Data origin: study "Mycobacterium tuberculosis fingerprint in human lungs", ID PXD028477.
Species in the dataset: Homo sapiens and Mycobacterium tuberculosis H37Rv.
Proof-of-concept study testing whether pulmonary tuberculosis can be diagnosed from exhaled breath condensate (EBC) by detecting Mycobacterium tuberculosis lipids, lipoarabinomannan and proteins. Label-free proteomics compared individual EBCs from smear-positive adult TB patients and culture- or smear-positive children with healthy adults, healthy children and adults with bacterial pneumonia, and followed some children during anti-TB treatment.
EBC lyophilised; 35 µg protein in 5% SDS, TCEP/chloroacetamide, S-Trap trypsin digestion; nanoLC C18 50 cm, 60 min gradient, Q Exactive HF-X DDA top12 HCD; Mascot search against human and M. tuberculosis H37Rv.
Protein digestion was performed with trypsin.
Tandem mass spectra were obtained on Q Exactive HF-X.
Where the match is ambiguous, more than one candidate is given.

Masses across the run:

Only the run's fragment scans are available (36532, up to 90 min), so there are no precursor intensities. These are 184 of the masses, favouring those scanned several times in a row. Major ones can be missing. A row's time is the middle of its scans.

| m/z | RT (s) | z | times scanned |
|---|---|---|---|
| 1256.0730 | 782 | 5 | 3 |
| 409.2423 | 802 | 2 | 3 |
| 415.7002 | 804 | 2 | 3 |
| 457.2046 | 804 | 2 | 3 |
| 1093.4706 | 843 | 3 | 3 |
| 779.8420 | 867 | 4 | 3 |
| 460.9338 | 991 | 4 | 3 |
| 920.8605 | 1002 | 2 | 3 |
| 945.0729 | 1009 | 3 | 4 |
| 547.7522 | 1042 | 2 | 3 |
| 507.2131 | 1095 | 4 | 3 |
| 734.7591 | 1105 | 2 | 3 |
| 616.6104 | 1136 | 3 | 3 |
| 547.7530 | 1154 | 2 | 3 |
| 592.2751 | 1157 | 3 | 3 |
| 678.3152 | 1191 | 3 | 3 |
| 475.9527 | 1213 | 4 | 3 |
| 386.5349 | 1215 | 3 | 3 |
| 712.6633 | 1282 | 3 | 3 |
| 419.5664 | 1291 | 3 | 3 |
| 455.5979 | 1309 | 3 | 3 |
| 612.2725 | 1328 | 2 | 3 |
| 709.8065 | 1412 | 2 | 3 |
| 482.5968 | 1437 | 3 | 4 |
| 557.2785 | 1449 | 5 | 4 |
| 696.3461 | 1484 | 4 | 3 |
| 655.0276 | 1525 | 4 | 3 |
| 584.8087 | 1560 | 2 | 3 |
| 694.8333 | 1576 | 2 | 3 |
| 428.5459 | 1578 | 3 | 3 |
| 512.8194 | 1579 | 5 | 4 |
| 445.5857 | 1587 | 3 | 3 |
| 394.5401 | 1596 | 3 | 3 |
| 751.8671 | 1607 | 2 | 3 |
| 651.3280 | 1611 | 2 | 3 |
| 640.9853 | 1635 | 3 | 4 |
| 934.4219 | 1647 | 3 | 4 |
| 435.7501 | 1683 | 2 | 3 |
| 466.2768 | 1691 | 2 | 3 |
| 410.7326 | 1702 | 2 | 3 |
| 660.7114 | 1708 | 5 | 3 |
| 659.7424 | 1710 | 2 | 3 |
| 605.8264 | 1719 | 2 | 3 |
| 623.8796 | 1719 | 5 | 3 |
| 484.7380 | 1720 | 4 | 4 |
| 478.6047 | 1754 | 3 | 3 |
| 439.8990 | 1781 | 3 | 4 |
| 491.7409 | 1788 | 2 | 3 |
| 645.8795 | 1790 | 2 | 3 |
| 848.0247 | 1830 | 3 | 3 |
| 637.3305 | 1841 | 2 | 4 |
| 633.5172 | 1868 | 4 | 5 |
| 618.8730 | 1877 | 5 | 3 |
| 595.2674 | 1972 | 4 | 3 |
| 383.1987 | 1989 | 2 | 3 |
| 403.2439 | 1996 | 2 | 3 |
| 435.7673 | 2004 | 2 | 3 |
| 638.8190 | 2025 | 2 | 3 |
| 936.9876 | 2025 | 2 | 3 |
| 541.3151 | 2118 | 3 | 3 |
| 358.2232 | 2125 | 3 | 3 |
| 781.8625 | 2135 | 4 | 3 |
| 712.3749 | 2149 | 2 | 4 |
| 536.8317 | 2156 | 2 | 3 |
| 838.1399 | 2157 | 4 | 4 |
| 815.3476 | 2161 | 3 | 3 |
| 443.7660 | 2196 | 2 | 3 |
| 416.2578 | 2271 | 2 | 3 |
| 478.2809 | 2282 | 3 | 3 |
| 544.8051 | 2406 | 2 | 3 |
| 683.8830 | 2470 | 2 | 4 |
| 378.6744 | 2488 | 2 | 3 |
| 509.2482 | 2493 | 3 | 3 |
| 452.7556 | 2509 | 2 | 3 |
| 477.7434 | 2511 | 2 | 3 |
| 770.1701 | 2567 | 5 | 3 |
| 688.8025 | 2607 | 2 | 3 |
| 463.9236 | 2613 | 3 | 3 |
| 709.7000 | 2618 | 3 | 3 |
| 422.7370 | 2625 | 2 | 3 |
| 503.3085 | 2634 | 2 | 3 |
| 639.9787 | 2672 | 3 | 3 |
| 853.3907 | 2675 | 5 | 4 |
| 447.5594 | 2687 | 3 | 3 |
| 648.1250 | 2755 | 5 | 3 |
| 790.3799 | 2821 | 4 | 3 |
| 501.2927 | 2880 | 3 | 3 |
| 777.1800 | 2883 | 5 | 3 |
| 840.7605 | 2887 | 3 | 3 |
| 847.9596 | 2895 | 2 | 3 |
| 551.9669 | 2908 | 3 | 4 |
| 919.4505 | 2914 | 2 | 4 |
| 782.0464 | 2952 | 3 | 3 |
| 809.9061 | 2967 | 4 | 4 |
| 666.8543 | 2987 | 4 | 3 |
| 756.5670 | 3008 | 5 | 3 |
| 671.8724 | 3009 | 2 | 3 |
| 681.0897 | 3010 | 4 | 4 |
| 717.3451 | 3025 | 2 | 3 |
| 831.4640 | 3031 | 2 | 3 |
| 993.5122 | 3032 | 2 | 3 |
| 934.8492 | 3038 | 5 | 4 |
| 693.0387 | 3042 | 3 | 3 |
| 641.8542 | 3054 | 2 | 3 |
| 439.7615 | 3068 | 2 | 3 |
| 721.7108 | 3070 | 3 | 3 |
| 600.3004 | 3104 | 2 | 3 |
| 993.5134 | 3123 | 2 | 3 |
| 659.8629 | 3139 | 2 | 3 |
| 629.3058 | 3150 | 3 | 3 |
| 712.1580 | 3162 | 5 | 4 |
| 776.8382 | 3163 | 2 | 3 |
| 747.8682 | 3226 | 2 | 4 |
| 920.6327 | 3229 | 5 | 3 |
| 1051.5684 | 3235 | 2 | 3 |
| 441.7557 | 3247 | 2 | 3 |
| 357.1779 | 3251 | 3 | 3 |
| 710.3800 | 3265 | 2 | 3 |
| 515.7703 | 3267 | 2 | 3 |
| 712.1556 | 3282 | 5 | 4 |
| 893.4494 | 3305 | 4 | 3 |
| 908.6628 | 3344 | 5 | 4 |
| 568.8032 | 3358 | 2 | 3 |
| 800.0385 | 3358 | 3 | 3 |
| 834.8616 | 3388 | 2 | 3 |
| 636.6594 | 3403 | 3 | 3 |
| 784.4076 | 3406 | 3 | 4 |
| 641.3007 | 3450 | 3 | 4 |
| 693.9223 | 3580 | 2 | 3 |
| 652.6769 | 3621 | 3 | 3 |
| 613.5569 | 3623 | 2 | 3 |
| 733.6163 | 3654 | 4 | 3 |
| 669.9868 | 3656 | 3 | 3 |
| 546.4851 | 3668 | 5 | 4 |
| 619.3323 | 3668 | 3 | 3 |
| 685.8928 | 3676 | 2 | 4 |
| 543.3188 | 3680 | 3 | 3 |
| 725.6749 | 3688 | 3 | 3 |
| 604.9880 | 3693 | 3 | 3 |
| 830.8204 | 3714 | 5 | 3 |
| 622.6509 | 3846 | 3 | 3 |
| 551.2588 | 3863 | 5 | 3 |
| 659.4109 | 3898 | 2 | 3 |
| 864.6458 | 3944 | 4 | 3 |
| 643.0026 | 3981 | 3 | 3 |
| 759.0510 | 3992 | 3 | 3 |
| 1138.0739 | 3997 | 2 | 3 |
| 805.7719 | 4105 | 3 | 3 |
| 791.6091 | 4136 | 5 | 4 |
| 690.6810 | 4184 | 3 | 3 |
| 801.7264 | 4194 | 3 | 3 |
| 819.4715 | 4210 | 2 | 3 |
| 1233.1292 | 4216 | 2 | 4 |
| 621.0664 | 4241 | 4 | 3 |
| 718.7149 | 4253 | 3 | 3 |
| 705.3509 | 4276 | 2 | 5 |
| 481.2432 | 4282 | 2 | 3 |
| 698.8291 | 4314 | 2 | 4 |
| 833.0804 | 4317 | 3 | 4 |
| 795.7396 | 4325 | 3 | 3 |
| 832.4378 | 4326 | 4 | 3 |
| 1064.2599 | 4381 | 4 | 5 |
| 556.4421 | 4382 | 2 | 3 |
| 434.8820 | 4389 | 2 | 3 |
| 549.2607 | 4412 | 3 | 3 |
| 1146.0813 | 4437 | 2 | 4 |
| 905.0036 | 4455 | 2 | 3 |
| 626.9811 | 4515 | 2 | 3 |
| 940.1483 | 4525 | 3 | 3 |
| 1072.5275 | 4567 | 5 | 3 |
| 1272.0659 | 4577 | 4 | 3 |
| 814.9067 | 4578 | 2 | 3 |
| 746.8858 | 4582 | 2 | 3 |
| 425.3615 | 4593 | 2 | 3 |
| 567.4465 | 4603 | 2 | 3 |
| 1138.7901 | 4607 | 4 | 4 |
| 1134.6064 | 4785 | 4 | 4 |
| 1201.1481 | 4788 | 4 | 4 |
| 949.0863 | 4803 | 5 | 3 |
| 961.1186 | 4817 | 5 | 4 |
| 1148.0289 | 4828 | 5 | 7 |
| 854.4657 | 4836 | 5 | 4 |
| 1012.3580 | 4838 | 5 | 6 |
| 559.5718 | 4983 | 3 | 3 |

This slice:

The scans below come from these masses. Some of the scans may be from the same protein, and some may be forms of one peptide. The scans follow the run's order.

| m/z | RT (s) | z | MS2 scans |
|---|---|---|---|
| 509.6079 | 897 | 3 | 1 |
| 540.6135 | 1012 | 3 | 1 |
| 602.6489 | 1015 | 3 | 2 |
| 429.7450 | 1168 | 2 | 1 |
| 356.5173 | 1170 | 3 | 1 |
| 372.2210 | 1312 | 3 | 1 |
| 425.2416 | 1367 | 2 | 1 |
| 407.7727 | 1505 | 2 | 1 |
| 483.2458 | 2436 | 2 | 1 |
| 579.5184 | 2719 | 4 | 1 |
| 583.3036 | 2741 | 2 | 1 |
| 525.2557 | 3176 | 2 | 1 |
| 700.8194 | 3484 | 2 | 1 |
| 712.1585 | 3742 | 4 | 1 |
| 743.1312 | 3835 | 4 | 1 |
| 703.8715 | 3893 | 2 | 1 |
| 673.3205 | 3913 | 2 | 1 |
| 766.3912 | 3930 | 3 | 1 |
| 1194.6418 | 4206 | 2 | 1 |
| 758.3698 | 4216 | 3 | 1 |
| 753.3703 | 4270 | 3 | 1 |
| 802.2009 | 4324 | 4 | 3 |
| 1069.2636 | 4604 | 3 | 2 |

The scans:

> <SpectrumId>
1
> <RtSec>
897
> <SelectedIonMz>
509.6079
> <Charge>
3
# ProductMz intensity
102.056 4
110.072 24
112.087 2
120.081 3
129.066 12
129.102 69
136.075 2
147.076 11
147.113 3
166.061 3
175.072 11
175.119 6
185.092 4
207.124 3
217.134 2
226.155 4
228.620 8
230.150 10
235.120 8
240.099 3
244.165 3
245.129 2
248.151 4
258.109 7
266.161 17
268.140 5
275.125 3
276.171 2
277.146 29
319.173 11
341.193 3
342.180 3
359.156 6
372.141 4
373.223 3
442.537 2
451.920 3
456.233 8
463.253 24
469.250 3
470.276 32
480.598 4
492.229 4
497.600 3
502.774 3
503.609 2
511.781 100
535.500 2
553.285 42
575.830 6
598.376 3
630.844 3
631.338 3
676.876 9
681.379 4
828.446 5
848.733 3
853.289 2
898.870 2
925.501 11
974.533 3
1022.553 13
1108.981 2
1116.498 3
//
Peak identities:
110.072,H immonium
112.087,R-NH3 immonium
120.081,F immonium
147.076,a2
175.072,b2
175.119,y1
207.124,int. PH-CO
217.134,int. PF-CO
226.155,int. KP
228.620,y4++
230.150,int. TK
235.120,int. PH
245.129,int. PF
258.109,b3-H2O
268.140,y5-H2O++
276.171,int. FK
277.146,y5++
319.173,y3
341.193,y6++
342.180,int. PPF
359.156,b4-H2O
373.223,int. PFK
456.233,y4
463.253,y8++
470.276,int. KPPF
480.598,y13+++
502.774,y9-H2O++
503.609,parent-H2O+++
511.781,y9++
553.285,y5
575.830,y10++
676.876,y12++
681.379,y6
828.446,y7
925.501,y8
974.533,b9
1022.553,y9
Likeliest peptide: SSTTKPPFKPHGSR, near certain
Source protein: Histidine-rich glycoprotein (HRG, P04196)

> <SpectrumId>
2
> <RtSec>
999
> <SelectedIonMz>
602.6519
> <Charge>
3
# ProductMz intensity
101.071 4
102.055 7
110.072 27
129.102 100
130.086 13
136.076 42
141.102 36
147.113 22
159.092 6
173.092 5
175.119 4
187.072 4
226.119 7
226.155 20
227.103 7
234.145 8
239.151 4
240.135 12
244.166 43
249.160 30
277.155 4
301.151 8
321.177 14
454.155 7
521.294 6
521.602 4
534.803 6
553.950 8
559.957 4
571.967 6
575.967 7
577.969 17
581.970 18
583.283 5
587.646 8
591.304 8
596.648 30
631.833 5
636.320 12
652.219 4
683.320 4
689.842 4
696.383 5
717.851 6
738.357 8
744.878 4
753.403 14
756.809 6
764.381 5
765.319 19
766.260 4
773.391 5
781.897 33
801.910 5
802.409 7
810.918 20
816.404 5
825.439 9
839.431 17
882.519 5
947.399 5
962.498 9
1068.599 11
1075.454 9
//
Peak identities:
101.071,Q immonium
102.055,E immonium
110.072,H immonium
129.102,y1-H2O
130.086,y1-NH3
147.113,y1
159.092,W immonium
226.155,y2-H2O
244.166,y2
301.151,b2
534.803,y8++
583.283,b5-H2O
596.648,parent-H2O+++
696.383,y11++
717.851,b11++
738.357,b6
753.403,y12++
773.391,b12-NH3++
781.897,b12++
801.910,y13-H2O++
802.409,y13-NH3++
810.918,y13++
882.519,y7
1068.599,y8
Likeliest peptide: K[+57.0215]DNSVHWERPQKPK, toss-up; KD[+57.0215]NSVHWERPQKPK, long shot
Same sequence; the site is what is uncertain.
Source protein: Alpha-2-macroglobulin (A2M, P01023), if the peptide is right

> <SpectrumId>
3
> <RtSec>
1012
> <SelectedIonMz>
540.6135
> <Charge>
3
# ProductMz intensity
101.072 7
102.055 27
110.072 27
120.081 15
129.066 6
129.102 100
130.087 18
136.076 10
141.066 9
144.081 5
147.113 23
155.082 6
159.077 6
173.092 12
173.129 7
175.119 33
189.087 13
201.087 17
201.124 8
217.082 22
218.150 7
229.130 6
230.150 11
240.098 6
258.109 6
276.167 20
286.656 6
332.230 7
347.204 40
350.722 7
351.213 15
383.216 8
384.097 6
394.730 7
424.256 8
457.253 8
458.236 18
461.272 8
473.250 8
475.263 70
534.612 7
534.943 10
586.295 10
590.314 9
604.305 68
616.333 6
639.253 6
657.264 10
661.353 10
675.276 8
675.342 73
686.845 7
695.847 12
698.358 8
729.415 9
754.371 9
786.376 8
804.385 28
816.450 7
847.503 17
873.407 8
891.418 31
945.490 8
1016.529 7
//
Peak identities:
101.072,Q immonium
102.055,E immonium
155.082,int. AT-H2O
173.092,int. AT
173.129,int. LS-CO
175.119,y1
189.087,int. SE-CO
201.087,int. EA
201.124,int. LS
217.082,int. SE
229.130,y4-H2O++
230.150,b2
240.098,int. EQ-H2O
258.109,int. EQ
276.167,y2
347.204,y3
457.253,y4-H2O
458.236,y4-NH3
473.250,b8++
475.263,y4
534.612,parent-H2O+++
534.943,parent-NH3+++
586.295,y5-H2O
604.305,y5
616.333,b5
675.342,y6
686.845,y12-H2O++
695.847,y12++
729.415,b6
786.376,y7-H2O
804.385,y7
816.450,b7
873.407,y8-H2O
891.418,y8
945.490,b8
1016.529,b9
Likeliest peptide: TKKQ[+0.9840]ELSEAEQATR, very likely
Source protein: Complement C3 (C3, P01024)

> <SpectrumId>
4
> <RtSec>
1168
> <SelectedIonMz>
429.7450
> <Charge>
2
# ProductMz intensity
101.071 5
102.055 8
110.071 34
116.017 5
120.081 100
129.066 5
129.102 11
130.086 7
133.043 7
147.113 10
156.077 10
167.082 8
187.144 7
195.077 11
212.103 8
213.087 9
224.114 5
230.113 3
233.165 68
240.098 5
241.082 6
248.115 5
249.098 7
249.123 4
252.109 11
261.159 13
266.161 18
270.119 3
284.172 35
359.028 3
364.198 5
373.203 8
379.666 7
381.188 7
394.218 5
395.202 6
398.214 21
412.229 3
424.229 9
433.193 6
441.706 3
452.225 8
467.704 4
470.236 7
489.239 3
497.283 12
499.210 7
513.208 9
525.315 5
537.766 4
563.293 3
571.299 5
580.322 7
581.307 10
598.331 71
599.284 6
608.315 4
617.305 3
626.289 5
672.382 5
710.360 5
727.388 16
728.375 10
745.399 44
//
Peak identities:
110.071,H immonium
120.081,F immonium
129.102,y1-H2O
130.086,y1-NH3
147.113,y1
224.114,int. NH-CO
233.165,a2
249.123,int. FT
252.109,int. NH
261.159,b2
266.161,y2-H2O
284.172,y2
364.198,y6-H2O++
373.203,y6++
381.188,y3-NH3
398.214,y3
452.225,int. TVNH
497.283,y4
580.322,y5-H2O
581.307,y5-NH3
598.331,y5
727.388,y6-H2O
728.375,y6-NH3
745.399,y6
Likeliest peptide: IFTVNHK, near certain
Source protein: Complement C3 (C3, P01024)

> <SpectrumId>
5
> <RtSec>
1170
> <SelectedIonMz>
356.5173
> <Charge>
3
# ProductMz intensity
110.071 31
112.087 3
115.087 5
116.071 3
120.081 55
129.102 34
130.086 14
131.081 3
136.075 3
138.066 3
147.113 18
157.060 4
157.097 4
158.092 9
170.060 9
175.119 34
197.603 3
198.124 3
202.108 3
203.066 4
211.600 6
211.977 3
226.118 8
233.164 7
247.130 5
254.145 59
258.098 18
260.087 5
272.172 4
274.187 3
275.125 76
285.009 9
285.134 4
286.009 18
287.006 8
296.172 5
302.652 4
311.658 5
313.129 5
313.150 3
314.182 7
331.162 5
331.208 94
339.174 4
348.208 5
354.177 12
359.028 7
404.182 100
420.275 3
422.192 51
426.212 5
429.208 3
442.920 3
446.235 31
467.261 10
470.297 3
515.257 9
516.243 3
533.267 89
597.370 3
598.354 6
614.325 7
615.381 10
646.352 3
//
Peak identities:
110.071,H immonium
112.087,R-NH3 immonium
120.081,F immonium
129.102,int. GV-CO
138.066,b2++
157.097,int. GV
158.092,y1-NH3
175.119,y1
203.066,int. SD
211.600,b3++
247.130,a2
260.087,int. SDG
274.187,y2
275.125,b2
285.134,int. HF
302.652,b5-H2O++
311.658,b5++
314.182,y3-NH3
331.208,y3
404.182,b3-H2O
422.192,b3
429.208,y4-NH3
446.235,y4
515.257,y5-H2O
516.243,y5-NH3
533.267,y5
646.352,y6
Likeliest peptide: HHFISDGVR, near certain
Source protein: Complement C3 (C3, P01024)

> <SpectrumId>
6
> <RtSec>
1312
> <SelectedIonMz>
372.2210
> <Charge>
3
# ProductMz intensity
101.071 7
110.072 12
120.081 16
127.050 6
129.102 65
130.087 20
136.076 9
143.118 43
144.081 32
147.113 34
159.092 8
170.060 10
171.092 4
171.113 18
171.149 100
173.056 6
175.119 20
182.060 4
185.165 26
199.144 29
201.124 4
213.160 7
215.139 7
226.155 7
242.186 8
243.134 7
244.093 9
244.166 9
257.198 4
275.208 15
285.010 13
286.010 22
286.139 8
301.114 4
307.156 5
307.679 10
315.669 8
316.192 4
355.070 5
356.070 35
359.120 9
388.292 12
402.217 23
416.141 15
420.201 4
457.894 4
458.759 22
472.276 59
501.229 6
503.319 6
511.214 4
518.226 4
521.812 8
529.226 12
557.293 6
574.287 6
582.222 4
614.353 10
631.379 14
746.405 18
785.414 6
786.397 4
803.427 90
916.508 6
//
Peak identities:
101.071,Q immonium
129.102,y1-H2O
130.087,y1-NH3
143.118,int. LG-CO
147.113,y1
171.113,int. LG
171.149,a2
173.056,int. GD
185.165,int. VL-CO
199.144,b2
213.160,int. VL
242.186,int. LK
244.093,int. DQ
257.198,y2-H2O
275.208,y2
286.139,int. LGD
301.114,int. GDQ
307.679,y5-NH3++
316.192,y5++
359.120,int. DQD
388.292,y3
402.217,y7++
416.141,int. GDQD
458.759,y8++
503.319,y4
614.353,y5-NH3
631.379,y5
746.405,y6
785.414,y7-H2O
786.397,y7-NH3
803.427,y7
916.508,y8
Likeliest peptide: VVLGDQDLKK, near certain
Source protein: Factor VII-activating protease (HABP2, Q14520)

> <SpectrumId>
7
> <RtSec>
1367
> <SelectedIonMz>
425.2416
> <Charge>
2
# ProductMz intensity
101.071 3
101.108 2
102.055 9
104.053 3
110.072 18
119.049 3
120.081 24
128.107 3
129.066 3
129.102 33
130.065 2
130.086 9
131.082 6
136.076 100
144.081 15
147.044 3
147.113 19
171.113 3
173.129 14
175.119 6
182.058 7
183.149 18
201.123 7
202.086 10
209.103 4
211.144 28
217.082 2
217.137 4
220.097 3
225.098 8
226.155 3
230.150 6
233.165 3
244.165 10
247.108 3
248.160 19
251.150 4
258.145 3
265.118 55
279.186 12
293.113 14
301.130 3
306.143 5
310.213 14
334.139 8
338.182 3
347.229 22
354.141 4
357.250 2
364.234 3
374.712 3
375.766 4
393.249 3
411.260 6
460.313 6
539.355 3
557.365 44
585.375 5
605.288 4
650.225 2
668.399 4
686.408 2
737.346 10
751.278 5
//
Peak identities:
101.108,K immonium
102.055,E immonium
129.102,y1-H2O
130.086,y1-NH3
136.076,Y immonium
147.113,y1
173.129,int. VT-CO
183.149,int. PI-CO
201.123,int. VT
211.144,int. PI
230.150,y2-H2O
248.160,y2
265.118,a2
279.186,y5++
293.113,b2
310.213,int. PIV
347.229,y3
411.260,int. PIVT
460.313,y4
539.355,y5-H2O
557.365,y5
668.399,y6-H2O
686.408,y6
Likeliest peptide: YEPIVTK, near certain
Source protein: Dopamine beta-hydroxylase (DBH, P09172)

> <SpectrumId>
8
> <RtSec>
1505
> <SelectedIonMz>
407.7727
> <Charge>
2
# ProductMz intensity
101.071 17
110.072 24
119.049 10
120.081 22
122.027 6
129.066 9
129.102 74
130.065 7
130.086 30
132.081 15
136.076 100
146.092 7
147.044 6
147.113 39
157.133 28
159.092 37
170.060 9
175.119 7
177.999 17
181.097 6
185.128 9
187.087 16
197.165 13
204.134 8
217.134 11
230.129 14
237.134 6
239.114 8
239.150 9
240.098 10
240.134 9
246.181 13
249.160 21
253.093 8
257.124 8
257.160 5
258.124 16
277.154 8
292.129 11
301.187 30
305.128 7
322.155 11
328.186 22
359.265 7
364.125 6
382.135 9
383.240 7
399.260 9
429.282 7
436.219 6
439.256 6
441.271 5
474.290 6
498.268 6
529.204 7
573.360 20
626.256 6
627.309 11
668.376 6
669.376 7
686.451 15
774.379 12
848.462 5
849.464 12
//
Peak identities:
129.102,y1-H2O
130.086,y1-NH3
147.113,y1
246.181,y2
359.265,y3
399.260,parent-NH3++
439.256,b4-NH3
474.290,y4
686.451,y6
Likeliest peptide: KVLDIVK, very likely
Source protein: Tubulin polyglutamylase TTLL7 (TTLL7, Q6ZT98)

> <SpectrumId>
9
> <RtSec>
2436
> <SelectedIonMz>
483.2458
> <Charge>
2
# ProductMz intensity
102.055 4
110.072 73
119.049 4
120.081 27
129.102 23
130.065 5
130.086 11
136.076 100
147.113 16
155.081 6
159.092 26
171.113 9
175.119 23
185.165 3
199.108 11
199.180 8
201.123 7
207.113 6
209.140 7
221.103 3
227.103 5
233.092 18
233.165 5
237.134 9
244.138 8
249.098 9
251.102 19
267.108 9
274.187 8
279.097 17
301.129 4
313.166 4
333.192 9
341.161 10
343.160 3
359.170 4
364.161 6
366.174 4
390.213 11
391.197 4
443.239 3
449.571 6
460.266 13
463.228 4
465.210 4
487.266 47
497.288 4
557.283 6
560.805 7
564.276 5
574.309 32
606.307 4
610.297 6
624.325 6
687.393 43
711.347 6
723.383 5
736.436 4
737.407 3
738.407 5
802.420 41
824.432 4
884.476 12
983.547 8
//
Peak identities:
136.076,Y immonium
159.092,W immonium
175.119,y1
251.102,a2
274.187,y2
279.097,b2
301.129,int. NW
343.160,int. DIN
443.239,y3-NH3
460.266,y3
557.283,y4-NH3
574.309,y4
687.393,y5
802.420,y6
Likeliest peptide: YDINWVR, near certain
Source protein: Immunoglobulin heavy variable 1-8 (IGHV1-8, P0DP01)

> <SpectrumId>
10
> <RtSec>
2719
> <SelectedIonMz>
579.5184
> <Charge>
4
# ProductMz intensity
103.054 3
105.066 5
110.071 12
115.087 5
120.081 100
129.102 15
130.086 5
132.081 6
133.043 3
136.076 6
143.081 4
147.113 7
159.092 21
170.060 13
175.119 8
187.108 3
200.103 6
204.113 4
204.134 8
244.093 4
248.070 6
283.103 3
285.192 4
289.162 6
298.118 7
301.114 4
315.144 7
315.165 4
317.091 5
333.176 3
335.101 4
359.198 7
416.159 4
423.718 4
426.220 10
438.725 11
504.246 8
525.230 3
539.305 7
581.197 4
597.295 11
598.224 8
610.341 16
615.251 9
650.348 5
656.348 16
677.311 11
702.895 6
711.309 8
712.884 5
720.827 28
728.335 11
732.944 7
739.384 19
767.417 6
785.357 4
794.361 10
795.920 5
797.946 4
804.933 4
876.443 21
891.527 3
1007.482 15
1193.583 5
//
Peak identities:
110.071,H immonium
120.081,F immonium
133.043,C(cam) immonium
159.092,W immonium
175.119,y1
187.108,int. SV
248.070,int. SC[+57.0215]
289.162,y2
298.118,b2-NH3
301.114,int. QGN[+0.9840]
315.144,b2
317.091,int. SC[+57.0215]S-H2O
335.101,int. SC[+57.0215]S
426.220,y3
438.725,y7++
504.246,y8++
539.305,y4
597.295,y10++
598.224,b5-NH3
610.341,y5
615.251,b5
677.311,y11++
711.309,b6-NH3
720.827,y12++
728.335,b6
739.384,y6
785.357,y13-H2O++
794.361,y13++
876.443,y7
1007.482,y8
1193.583,y10
Likeliest peptide: WQQGN[+0.9840]IFSC[+57.0215]SVMHEALHNR, toss-up; WQQ[+0.9840]GNIFSC[+57.0215]SVMHEALHNR, toss-up
Same sequence; the site is what is uncertain.
Source protein: Immunoglobulin heavy constant gamma 3 (IGHG3, P01860)

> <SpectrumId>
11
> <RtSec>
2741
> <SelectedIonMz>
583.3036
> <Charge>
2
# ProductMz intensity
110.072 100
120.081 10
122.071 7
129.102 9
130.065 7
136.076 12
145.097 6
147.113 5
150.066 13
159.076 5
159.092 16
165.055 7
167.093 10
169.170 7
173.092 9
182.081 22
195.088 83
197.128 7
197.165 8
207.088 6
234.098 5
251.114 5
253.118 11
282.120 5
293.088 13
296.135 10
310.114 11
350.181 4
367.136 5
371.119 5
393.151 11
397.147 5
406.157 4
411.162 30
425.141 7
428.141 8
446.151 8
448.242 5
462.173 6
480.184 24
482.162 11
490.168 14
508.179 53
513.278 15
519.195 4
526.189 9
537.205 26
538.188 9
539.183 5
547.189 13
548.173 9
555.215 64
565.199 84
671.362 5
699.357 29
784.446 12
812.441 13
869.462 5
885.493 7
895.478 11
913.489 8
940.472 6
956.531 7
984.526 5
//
Peak identities:
136.076,Y immonium
159.092,W immonium
182.081,y1
253.118,y2
350.181,b6++
448.242,b8-H2O++
513.278,b5
671.362,a6
699.357,b6
784.446,a7
812.441,b7
885.493,a8
895.478,b8-H2O
913.489,b8
956.531,a9
984.526,b9
Likeliest peptide: RAPSTWLTAY, near certain
Source protein: Complement C3 (C3, P01024)

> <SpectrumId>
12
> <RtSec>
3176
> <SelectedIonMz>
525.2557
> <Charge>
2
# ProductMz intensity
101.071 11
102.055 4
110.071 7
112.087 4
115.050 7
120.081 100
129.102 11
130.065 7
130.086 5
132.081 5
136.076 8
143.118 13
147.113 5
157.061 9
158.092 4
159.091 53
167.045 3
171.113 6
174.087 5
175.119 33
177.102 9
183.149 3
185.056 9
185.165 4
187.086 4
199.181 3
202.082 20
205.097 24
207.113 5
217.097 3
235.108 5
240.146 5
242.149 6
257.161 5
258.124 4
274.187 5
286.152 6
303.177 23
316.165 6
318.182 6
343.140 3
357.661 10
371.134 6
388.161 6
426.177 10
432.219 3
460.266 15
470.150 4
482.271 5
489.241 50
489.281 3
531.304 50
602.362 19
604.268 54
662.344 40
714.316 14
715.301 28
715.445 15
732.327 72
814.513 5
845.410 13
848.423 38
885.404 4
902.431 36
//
Peak identities:
101.071,Q immonium
102.055,E immonium
112.087,R-NH3 immonium
120.081,F immonium
143.118,int. GI-CO
158.092,y1-NH3
171.113,int. GI
175.119,y1
177.102,a2
187.086,b2-H2O
205.097,b2
242.149,int. IQ
286.152,y2-NH3
303.177,y2
318.182,b3
357.661,y6-H2O++
432.219,y3
489.241,y4
604.268,y5
714.316,y6-H2O
715.301,y6-NH3
732.327,y6
845.410,y7
885.404,y8-NH3
902.431,y8
Likeliest peptide: FGIQDGEQR, near certain
Source protein: Complement C3 (C3, P01024)

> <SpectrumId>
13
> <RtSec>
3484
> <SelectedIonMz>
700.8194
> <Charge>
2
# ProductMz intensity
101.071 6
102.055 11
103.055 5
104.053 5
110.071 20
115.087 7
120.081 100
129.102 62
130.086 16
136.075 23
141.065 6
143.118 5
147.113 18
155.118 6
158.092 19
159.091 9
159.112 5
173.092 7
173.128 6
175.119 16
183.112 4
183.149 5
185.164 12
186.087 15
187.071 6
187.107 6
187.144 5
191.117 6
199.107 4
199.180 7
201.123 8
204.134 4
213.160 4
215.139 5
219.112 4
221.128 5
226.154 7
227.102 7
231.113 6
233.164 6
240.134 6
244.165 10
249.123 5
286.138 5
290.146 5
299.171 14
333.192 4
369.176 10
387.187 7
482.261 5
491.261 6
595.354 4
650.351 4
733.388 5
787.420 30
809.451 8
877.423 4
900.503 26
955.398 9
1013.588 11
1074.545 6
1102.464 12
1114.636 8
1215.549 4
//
Peak identities:
102.055,E immonium
120.081,F immonium
129.102,y1-H2O
130.086,y1-NH3
147.113,y1
158.092,a2
159.091,W immonium
186.087,b2
299.171,b3
333.192,y2
491.261,y4
733.388,y6
955.398,y7
1102.464,y8
1215.549,y9
Likeliest peptide: NALFC[+119.0041]LESAWK, very likely
Source protein: Alpha-2-macroglobulin (A2M, P01023)

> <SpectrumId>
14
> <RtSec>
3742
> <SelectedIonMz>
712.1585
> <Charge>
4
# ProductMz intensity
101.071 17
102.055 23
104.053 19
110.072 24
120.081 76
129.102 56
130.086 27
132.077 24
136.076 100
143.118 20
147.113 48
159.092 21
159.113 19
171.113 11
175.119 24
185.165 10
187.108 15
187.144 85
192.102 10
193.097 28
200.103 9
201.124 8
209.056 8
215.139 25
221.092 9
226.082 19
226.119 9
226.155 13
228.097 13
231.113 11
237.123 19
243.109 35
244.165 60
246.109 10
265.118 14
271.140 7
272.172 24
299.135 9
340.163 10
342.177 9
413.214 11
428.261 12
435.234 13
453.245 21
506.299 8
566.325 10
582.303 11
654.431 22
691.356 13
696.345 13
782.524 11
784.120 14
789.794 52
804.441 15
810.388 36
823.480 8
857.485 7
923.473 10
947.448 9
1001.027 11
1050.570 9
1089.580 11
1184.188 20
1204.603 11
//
Peak identities:
110.072,H immonium
120.081,F immonium
136.076,Y immonium
175.119,y1
187.144,a2
215.139,b2
228.097,int. GST-H2O
246.109,int. GST
428.261,y4
654.431,y6
782.524,y7
789.794,y21+++
823.480,y22+++
1184.188,y21++
Likeliest peptide: TIYTPGSTVLYRIFTVNHKLLPVGR, very likely
Source protein: Complement C3 (C3, P01024)

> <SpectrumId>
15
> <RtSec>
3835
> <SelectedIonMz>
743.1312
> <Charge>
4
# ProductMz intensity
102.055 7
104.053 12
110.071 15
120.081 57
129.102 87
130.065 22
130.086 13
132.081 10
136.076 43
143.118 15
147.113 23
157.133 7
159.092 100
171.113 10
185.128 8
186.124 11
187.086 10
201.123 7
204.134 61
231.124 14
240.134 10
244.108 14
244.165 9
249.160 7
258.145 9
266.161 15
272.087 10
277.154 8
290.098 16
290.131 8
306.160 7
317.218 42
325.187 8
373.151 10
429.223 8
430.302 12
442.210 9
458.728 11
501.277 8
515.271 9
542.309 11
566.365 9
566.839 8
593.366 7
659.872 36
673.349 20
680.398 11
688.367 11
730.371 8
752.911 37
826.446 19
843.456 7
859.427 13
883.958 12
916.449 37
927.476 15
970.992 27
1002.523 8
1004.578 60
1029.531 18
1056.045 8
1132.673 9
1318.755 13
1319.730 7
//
Peak identities:
102.055,E immonium
104.053,M immonium
110.071,H immonium
120.081,F immonium
129.102,y1-H2O
130.086,y1-NH3
136.076,Y immonium
143.118,int. GL-CO
147.113,y1
159.092,W immonium
171.113,int. GL
186.124,y2-H2O
201.123,int. LS
204.134,y2
240.134,int. EK-H2O
244.108,int. WG
249.160,int. YL-CO
258.145,int. EK
266.161,b2
272.087,int. SSD-H2O
277.154,int. YL
290.098,int. SSD
317.218,y3
325.187,int. PNL
373.151,int. WGE
429.223,b3
430.302,y4
458.728,b7++
515.271,b8++
542.309,b4
566.839,y10++
593.366,y5
659.872,y12++
673.349,b5
680.398,y6
688.367,int. PNLSYI
752.911,y13++
826.446,y14++
859.427,b6
883.958,y15++
916.449,b7
927.476,y16++
970.992,y17++
1004.578,y9
1029.531,b8
1056.045,y19++
1132.673,y10
Likeliest peptide: KHYLMWGLSSDFWGEKPNLSYIIGK, near certain
Source protein: Complement C3 (C3, P01024)

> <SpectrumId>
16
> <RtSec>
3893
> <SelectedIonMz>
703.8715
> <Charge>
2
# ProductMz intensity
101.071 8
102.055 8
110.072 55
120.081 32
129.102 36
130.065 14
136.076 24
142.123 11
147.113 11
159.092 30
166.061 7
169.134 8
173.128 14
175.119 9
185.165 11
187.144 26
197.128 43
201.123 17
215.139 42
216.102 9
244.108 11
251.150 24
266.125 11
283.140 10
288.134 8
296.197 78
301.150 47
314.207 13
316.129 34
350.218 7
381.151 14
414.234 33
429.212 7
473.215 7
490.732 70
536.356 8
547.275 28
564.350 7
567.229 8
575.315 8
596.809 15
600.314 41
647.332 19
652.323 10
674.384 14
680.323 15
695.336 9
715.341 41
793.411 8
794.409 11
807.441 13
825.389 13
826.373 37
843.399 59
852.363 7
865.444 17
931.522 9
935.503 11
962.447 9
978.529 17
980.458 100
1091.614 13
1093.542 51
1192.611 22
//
Peak identities:
102.055,E immonium
129.102,y1-H2O
147.113,y1
159.092,W immonium
288.134,a2
316.129,b2
429.212,b3
695.336,y6
794.409,y7
865.444,y8
978.529,y9
1091.614,y10
Likeliest peptide: WEILAVSMSDKK, very likely
Source protein: Complement C3 (C3, P01024)

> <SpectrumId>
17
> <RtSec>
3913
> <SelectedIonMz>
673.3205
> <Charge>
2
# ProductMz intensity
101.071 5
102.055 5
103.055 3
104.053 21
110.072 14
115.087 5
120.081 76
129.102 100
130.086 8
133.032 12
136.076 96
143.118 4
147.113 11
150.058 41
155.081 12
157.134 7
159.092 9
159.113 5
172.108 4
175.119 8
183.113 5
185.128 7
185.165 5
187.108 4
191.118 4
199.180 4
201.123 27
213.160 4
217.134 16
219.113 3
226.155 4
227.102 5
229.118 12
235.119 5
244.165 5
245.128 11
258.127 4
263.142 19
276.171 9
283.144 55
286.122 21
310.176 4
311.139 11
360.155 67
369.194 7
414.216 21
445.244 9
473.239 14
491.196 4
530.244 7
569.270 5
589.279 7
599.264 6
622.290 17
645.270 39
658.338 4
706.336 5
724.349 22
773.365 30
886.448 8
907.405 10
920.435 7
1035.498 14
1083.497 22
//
Peak identities:
104.053,M immonium
120.081,F immonium
136.076,Y immonium
150.058,y1
155.081,int. PG
201.123,int. DL-CO
217.134,int. PF-CO
226.155,int. KP
229.118,int. DL
245.128,int. PF
263.142,y2
276.171,int. FK
283.144,a2
286.122,int. PGM
311.139,b2
360.155,y3-H2O
414.216,int. KPGM
473.239,int. PFDL
491.196,int. MPFD
530.244,int. PGMPF
622.290,y5
645.270,int. PGMPFD
706.336,b6-H2O
724.349,b6
907.405,y8
1035.498,y9
1083.497,b9
Likeliest peptide: YFKPGMPFDLM, near certain
Source protein: Complement C3 (C3, P01024)

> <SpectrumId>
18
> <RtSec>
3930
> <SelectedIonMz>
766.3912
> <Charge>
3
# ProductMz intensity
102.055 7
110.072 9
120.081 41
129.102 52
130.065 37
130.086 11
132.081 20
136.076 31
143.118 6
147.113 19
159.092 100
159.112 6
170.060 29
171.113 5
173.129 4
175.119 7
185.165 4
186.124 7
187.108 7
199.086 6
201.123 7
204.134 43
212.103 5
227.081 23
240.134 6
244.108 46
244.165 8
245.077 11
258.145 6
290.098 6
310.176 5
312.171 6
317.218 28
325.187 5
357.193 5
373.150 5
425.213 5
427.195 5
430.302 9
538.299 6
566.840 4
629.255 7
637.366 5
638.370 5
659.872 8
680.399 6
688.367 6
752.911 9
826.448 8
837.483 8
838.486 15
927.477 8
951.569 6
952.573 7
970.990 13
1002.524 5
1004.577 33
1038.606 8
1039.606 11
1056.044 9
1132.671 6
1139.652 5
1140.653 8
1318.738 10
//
Against scan 15, this peptide measures about 672.34 Da lighter. The peaks in common include scan 15's y10, y10++, y12++, y13++, y14++, y16++, y17++ and y19++. Shifted by that mass: that scan's b7 to 244.108 (b2 here), b8 to 357.193 (b3 here).
Peak identities:
102.055,E immonium
120.081,F immonium
129.102,y1-H2O
130.086,y1-NH3
136.076,Y immonium
143.118,int. GL-CO
147.113,y1
159.092,W immonium
159.112,y3++
171.113,int. GL
173.129,int. LS-CO
186.124,y2-H2O
187.108,y2-NH3
201.123,int. LS
204.134,y2
212.103,int. PN
240.134,int. EK-H2O
244.108,b2
258.145,int. EK
290.098,int. SSD
317.218,y3
325.187,int. PNL
357.193,b3
373.150,int. WGE
430.302,y4
566.840,y10++
659.872,y12++
680.399,y6
688.367,int. PNLSYI
752.911,y13++
826.448,y14++
927.477,y16++
970.990,y17++
1004.577,y9
1056.044,y19++
1132.671,y10
1318.738,y12
Likeliest peptide: WGLSSDFWGEKPNLSYIIGK, near certain
Source protein: Complement C3 (C3, P01024)

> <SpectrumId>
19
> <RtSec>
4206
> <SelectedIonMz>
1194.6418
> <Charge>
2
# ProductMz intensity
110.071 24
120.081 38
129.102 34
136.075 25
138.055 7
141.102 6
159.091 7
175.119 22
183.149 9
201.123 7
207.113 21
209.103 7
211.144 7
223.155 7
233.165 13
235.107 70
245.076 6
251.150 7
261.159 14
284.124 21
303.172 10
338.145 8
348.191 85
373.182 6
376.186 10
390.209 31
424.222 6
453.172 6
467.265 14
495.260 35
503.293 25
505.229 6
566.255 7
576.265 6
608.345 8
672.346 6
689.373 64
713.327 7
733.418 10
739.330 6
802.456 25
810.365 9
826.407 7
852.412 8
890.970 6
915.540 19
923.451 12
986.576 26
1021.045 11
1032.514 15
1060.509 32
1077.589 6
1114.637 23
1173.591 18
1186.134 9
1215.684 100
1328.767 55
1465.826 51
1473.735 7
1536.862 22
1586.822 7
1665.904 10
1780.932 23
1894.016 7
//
Peak identities:
110.071,H immonium
120.081,F immonium
136.075,Y immonium
159.091,W immonium
175.119,y1
201.123,int. LS
207.113,a2
209.103,int. AH
223.155,int. HI-CO
233.165,int. IF-CO
235.107,b2
245.076,int. DE
251.150,int. HI
261.159,int. IF
338.145,int. EAH
348.191,b3
373.182,y3-NH3
376.186,int. FID
390.209,y3
424.222,int. YIF
453.172,int. DEAH
467.265,a4
495.260,b4
503.293,y4
505.229,int. FIDE
608.345,b5
672.346,y5-NH3
689.373,y5
733.418,y12++
802.456,y6
852.412,b7
890.970,y15++
915.540,y7
923.451,b8
986.576,y8
1021.045,y17++
1032.514,a9
1060.509,b9
1077.589,y18++
1114.637,y9
1173.591,b10
1186.134,parent-NH3++
1215.684,y10
1328.767,y11
1465.826,y12
1473.735,b13
1536.862,y13
1586.822,b14
1665.904,y14
1780.932,y15
1894.016,y16
Likeliest peptide: AYIFIDEAHITQALIWLSQR, near certain
Source protein: Alpha-2-macroglobulin (A2M, P01023)

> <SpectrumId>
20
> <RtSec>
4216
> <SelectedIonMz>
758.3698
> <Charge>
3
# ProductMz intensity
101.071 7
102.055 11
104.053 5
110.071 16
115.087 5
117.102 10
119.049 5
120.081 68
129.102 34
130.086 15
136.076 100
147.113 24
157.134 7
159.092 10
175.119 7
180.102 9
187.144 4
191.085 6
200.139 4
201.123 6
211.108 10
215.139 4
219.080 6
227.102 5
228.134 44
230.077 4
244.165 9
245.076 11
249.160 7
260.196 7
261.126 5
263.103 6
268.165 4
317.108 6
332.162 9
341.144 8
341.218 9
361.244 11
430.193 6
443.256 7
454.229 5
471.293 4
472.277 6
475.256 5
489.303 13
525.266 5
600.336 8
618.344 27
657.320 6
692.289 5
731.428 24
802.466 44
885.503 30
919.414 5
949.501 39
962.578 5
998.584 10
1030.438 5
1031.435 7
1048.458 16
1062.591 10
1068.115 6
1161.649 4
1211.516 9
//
Peak identities:
101.071,Q immonium
102.055,E immonium
104.053,M immonium
120.081,F immonium
129.102,y1-H2O
130.086,y1-NH3
136.076,Y immonium
147.113,y1
187.144,int. TI-CO
191.085,int. M[+15.9949]A-CO
200.139,a2
201.123,int. LS
211.108,b2-NH3
215.139,int. TI
219.080,int. M[+15.9949]A
228.134,b2
230.077,int. ND
245.076,int. DE
260.196,y2
261.126,int. IM[+15.9949]
263.103,int. DF
317.108,int. SND
332.162,int. IM[+15.9949]A
341.218,b3
361.244,y3
430.193,int. LSND
443.256,y8-CH4SO++
471.293,y4-H2O
472.277,y4-NH3
475.256,y8++
489.303,y4
525.266,b5-NH3
600.336,y5-H2O
618.344,y5
657.320,b6
731.428,y6
802.466,y7
885.503,y8-CH4SO
919.414,b8
949.501,y8
998.584,y9-CH4SO
1030.438,b9-H2O
1031.435,b9-NH3
1048.458,b9
1062.591,y9
1161.649,y10-CH4SO
1211.516,b10
Likeliest peptide: VQLSNDFDEYIM[+15.9949]AIEQTIK, near certain
Source protein: Complement C3 (C3, P01024)

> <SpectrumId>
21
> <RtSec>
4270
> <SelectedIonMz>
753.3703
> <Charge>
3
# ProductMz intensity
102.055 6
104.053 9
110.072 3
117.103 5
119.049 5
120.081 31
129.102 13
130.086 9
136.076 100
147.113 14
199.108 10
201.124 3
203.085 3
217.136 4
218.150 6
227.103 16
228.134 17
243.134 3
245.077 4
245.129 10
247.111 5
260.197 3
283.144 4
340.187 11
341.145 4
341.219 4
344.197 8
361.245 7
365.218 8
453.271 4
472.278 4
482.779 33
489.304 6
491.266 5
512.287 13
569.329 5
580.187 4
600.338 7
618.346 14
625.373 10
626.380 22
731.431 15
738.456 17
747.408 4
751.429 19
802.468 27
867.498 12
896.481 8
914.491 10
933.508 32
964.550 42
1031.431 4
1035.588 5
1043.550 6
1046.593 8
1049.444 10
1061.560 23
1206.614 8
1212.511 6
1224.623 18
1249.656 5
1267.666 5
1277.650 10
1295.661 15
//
Relative to scan 20, this peptide measures about 15.00 Da lighter. Shared peaks include that scan's b3, y1, y2, y3, y4, y5, y6 and y7.
Peak identities:
102.055,E immonium
104.053,M immonium
120.081,F immonium
129.102,y1-H2O
130.086,y1-NH3
136.076,Y immonium
147.113,y1
201.124,int. LS
203.085,int. MA
228.134,b2
243.134,int. IE
245.077,int. DE
260.197,y2
341.219,b3
361.245,y3
472.278,y4-NH3
489.304,y4
600.338,y5-H2O
618.346,y5
731.431,y6
802.468,y7
933.508,y8
1031.431,b9-H2O
1046.593,y9
1049.444,b9
1212.511,b10
Likeliest peptide: VQLSN[+0.9840]DFDEYIMAIEQTIK, very likely
Source protein: Complement C3 (C3, P01024)

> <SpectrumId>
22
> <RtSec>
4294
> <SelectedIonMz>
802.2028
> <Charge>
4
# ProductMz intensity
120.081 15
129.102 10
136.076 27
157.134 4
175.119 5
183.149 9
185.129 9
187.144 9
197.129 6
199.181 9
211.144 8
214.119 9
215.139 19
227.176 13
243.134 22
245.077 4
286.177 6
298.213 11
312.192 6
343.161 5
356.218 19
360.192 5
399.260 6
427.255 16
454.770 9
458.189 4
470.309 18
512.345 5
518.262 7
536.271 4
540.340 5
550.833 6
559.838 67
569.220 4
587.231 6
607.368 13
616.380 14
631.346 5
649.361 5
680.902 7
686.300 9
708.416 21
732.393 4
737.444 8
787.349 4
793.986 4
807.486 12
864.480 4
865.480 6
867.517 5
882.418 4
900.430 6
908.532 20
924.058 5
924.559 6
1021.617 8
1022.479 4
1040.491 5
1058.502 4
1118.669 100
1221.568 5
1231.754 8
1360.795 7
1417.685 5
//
Peak identities:
136.076,Y immonium
157.134,int. IA-CO
175.119,y1
183.149,int. IP-CO
185.129,int. IA
187.144,int. TL-CO
197.129,int. PV
199.181,int. LL-CO
211.144,int. IP
214.119,b3
215.139,int. TL
227.176,int. LL
243.134,int. LE
245.077,int. ED
286.177,int. TIA
298.213,int. IAL
312.192,int. PLT
343.161,b4
356.218,int. LLE
399.260,int. ITIA
427.255,int. ALLE
454.770,y8++
458.189,b5
470.309,y4
550.833,y10-H2O++
559.838,y10++
569.220,b6-H2O
587.231,b6
607.368,y5
616.380,y11++
680.902,y12++
686.300,b7
708.416,y6
737.444,y13++
787.349,b8
793.986,y14++
807.486,y7
882.418,b9-H2O
900.430,b9
908.532,y8
1021.617,y9
1040.491,b11-H2O
1058.502,b11
1118.669,y10
1221.568,b12
1231.754,y11
1360.795,y12
1417.685,b14-H2O
Likeliest peptide: GGVEDEVTLSAYITIALLEIPLTVTHPVVR, near certain
Source protein: Alpha-2-macroglobulin (A2M, P01023)

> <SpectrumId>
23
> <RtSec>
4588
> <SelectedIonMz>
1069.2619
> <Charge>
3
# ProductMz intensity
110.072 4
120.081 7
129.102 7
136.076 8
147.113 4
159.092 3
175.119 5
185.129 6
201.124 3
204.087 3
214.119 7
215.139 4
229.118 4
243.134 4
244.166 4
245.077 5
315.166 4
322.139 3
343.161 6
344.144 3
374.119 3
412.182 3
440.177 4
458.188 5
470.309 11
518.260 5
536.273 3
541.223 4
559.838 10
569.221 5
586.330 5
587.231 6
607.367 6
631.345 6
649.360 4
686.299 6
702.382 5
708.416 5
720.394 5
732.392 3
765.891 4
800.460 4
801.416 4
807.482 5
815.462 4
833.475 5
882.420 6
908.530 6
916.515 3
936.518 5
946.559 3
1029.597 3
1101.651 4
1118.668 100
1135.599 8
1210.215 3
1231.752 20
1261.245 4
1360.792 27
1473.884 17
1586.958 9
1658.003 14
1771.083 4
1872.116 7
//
The same neutral mass as scan 22, in a different charge state, but 5 min later. Recurring here: scan 22's y5, y6, y7, y8, y10, y10++, y11 and y12.
Peak identities:
110.072,H immonium
136.076,Y immonium
175.119,y1
185.129,int. IA
201.124,int. VT
214.119,b3
215.139,int. TL
229.118,int. VE
243.134,int. LE
245.077,int. ED
315.166,a4
322.139,int. SAY
343.161,b4
344.144,int. VED
374.119,int. EDE
440.177,b5-H2O
458.188,b5
470.309,y4
559.838,y10++
569.221,b6-H2O
587.231,b6
607.367,y5
686.299,b7
708.416,y6
807.482,y7
882.420,b9-H2O
908.530,y8
1101.651,y10-NH3
1118.668,y10
1210.215,y22++
1231.752,y11
1360.792,y12
1473.884,y13
1586.958,y14
1658.003,y15
1771.083,y16
1872.116,y17
Likeliest peptide: GGVEDEVTLSAYITIALLEIPLTVTHPVVR, near certain
Source protein: Alpha-2-macroglobulin (A2M, P01023)

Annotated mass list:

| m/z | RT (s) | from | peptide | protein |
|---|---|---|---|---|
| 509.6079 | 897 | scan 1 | SSTTKPPFKPHGSR | HRG |
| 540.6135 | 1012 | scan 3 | TKKQ[+0.9840]ELSEAEQATR | C3 |
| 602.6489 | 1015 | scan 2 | K[+57.0215]DNSVHWERPQKPK (uncertain) | A2M, if the peptide is right |
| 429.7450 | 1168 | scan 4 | IFTVNHK | C3 |
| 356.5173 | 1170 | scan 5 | HHFISDGVR | C3 |
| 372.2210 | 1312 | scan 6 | VVLGDQDLKK | HABP2 |
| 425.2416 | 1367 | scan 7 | YEPIVTK | DBH |
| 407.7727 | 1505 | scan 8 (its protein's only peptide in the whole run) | KVLDIVK | TTLL7 (rests on one peptide) |
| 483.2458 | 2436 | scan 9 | YDINWVR | IGHV1-8 |
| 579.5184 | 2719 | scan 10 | WQQGN[+0.9840]IFSC[+57.0215]SVMHEALHNR (site uncertain) | IGHG3 |
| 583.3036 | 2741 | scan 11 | RAPSTWLTAY | C3 |
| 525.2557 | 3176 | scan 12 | FGIQDGEQR | C3 |
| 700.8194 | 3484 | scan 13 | NALFC[+119.0041]LESAWK | A2M |
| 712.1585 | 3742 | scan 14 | TIYTPGSTVLYRIFTVNHKLLPVGR | C3 |
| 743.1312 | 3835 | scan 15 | KHYLMWGLSSDFWGEKPNLSYIIGK | C3 |
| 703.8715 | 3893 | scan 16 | WEILAVSMSDKK | C3 |
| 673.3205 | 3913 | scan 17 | YFKPGMPFDLM | C3 |
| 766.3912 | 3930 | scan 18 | WGLSSDFWGEKPNLSYIIGK | C3 |
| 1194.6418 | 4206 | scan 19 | AYIFIDEAHITQALIWLSQR | A2M |
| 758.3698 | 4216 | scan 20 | VQLSNDFDEYIM[+15.9949]AIEQTIK | C3 |
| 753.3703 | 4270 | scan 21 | VQLSN[+0.9840]DFDEYIMAIEQTIK | C3 |
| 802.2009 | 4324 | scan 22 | GGVEDEVTLSAYITIALLEIPLTVTHPVVR | A2M |
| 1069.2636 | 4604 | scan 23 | GGVEDEVTLSAYITIALLEIPLTVTHPVVR | A2M |

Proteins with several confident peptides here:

- Scans 3, 4, 5, 11, 12, 14, 15, 16, 17, 18, 20 and 21: 11 peptides of Complement C3 (C3, P01024). These scans cover residues 137-161, 273-281, 363-373, 426-439, 802-813, 918-926, 1072-1081, 1552-1570 and 1600-1624 of its 1663 residues.
- Scans 13, 19, 22 and 23: 3 peptides of Alpha-2-macroglobulin (A2M, P01023). These scans cover residues 1054-1073 and 1093-1133 of its 1474 residues. Scan 2 may belong here too.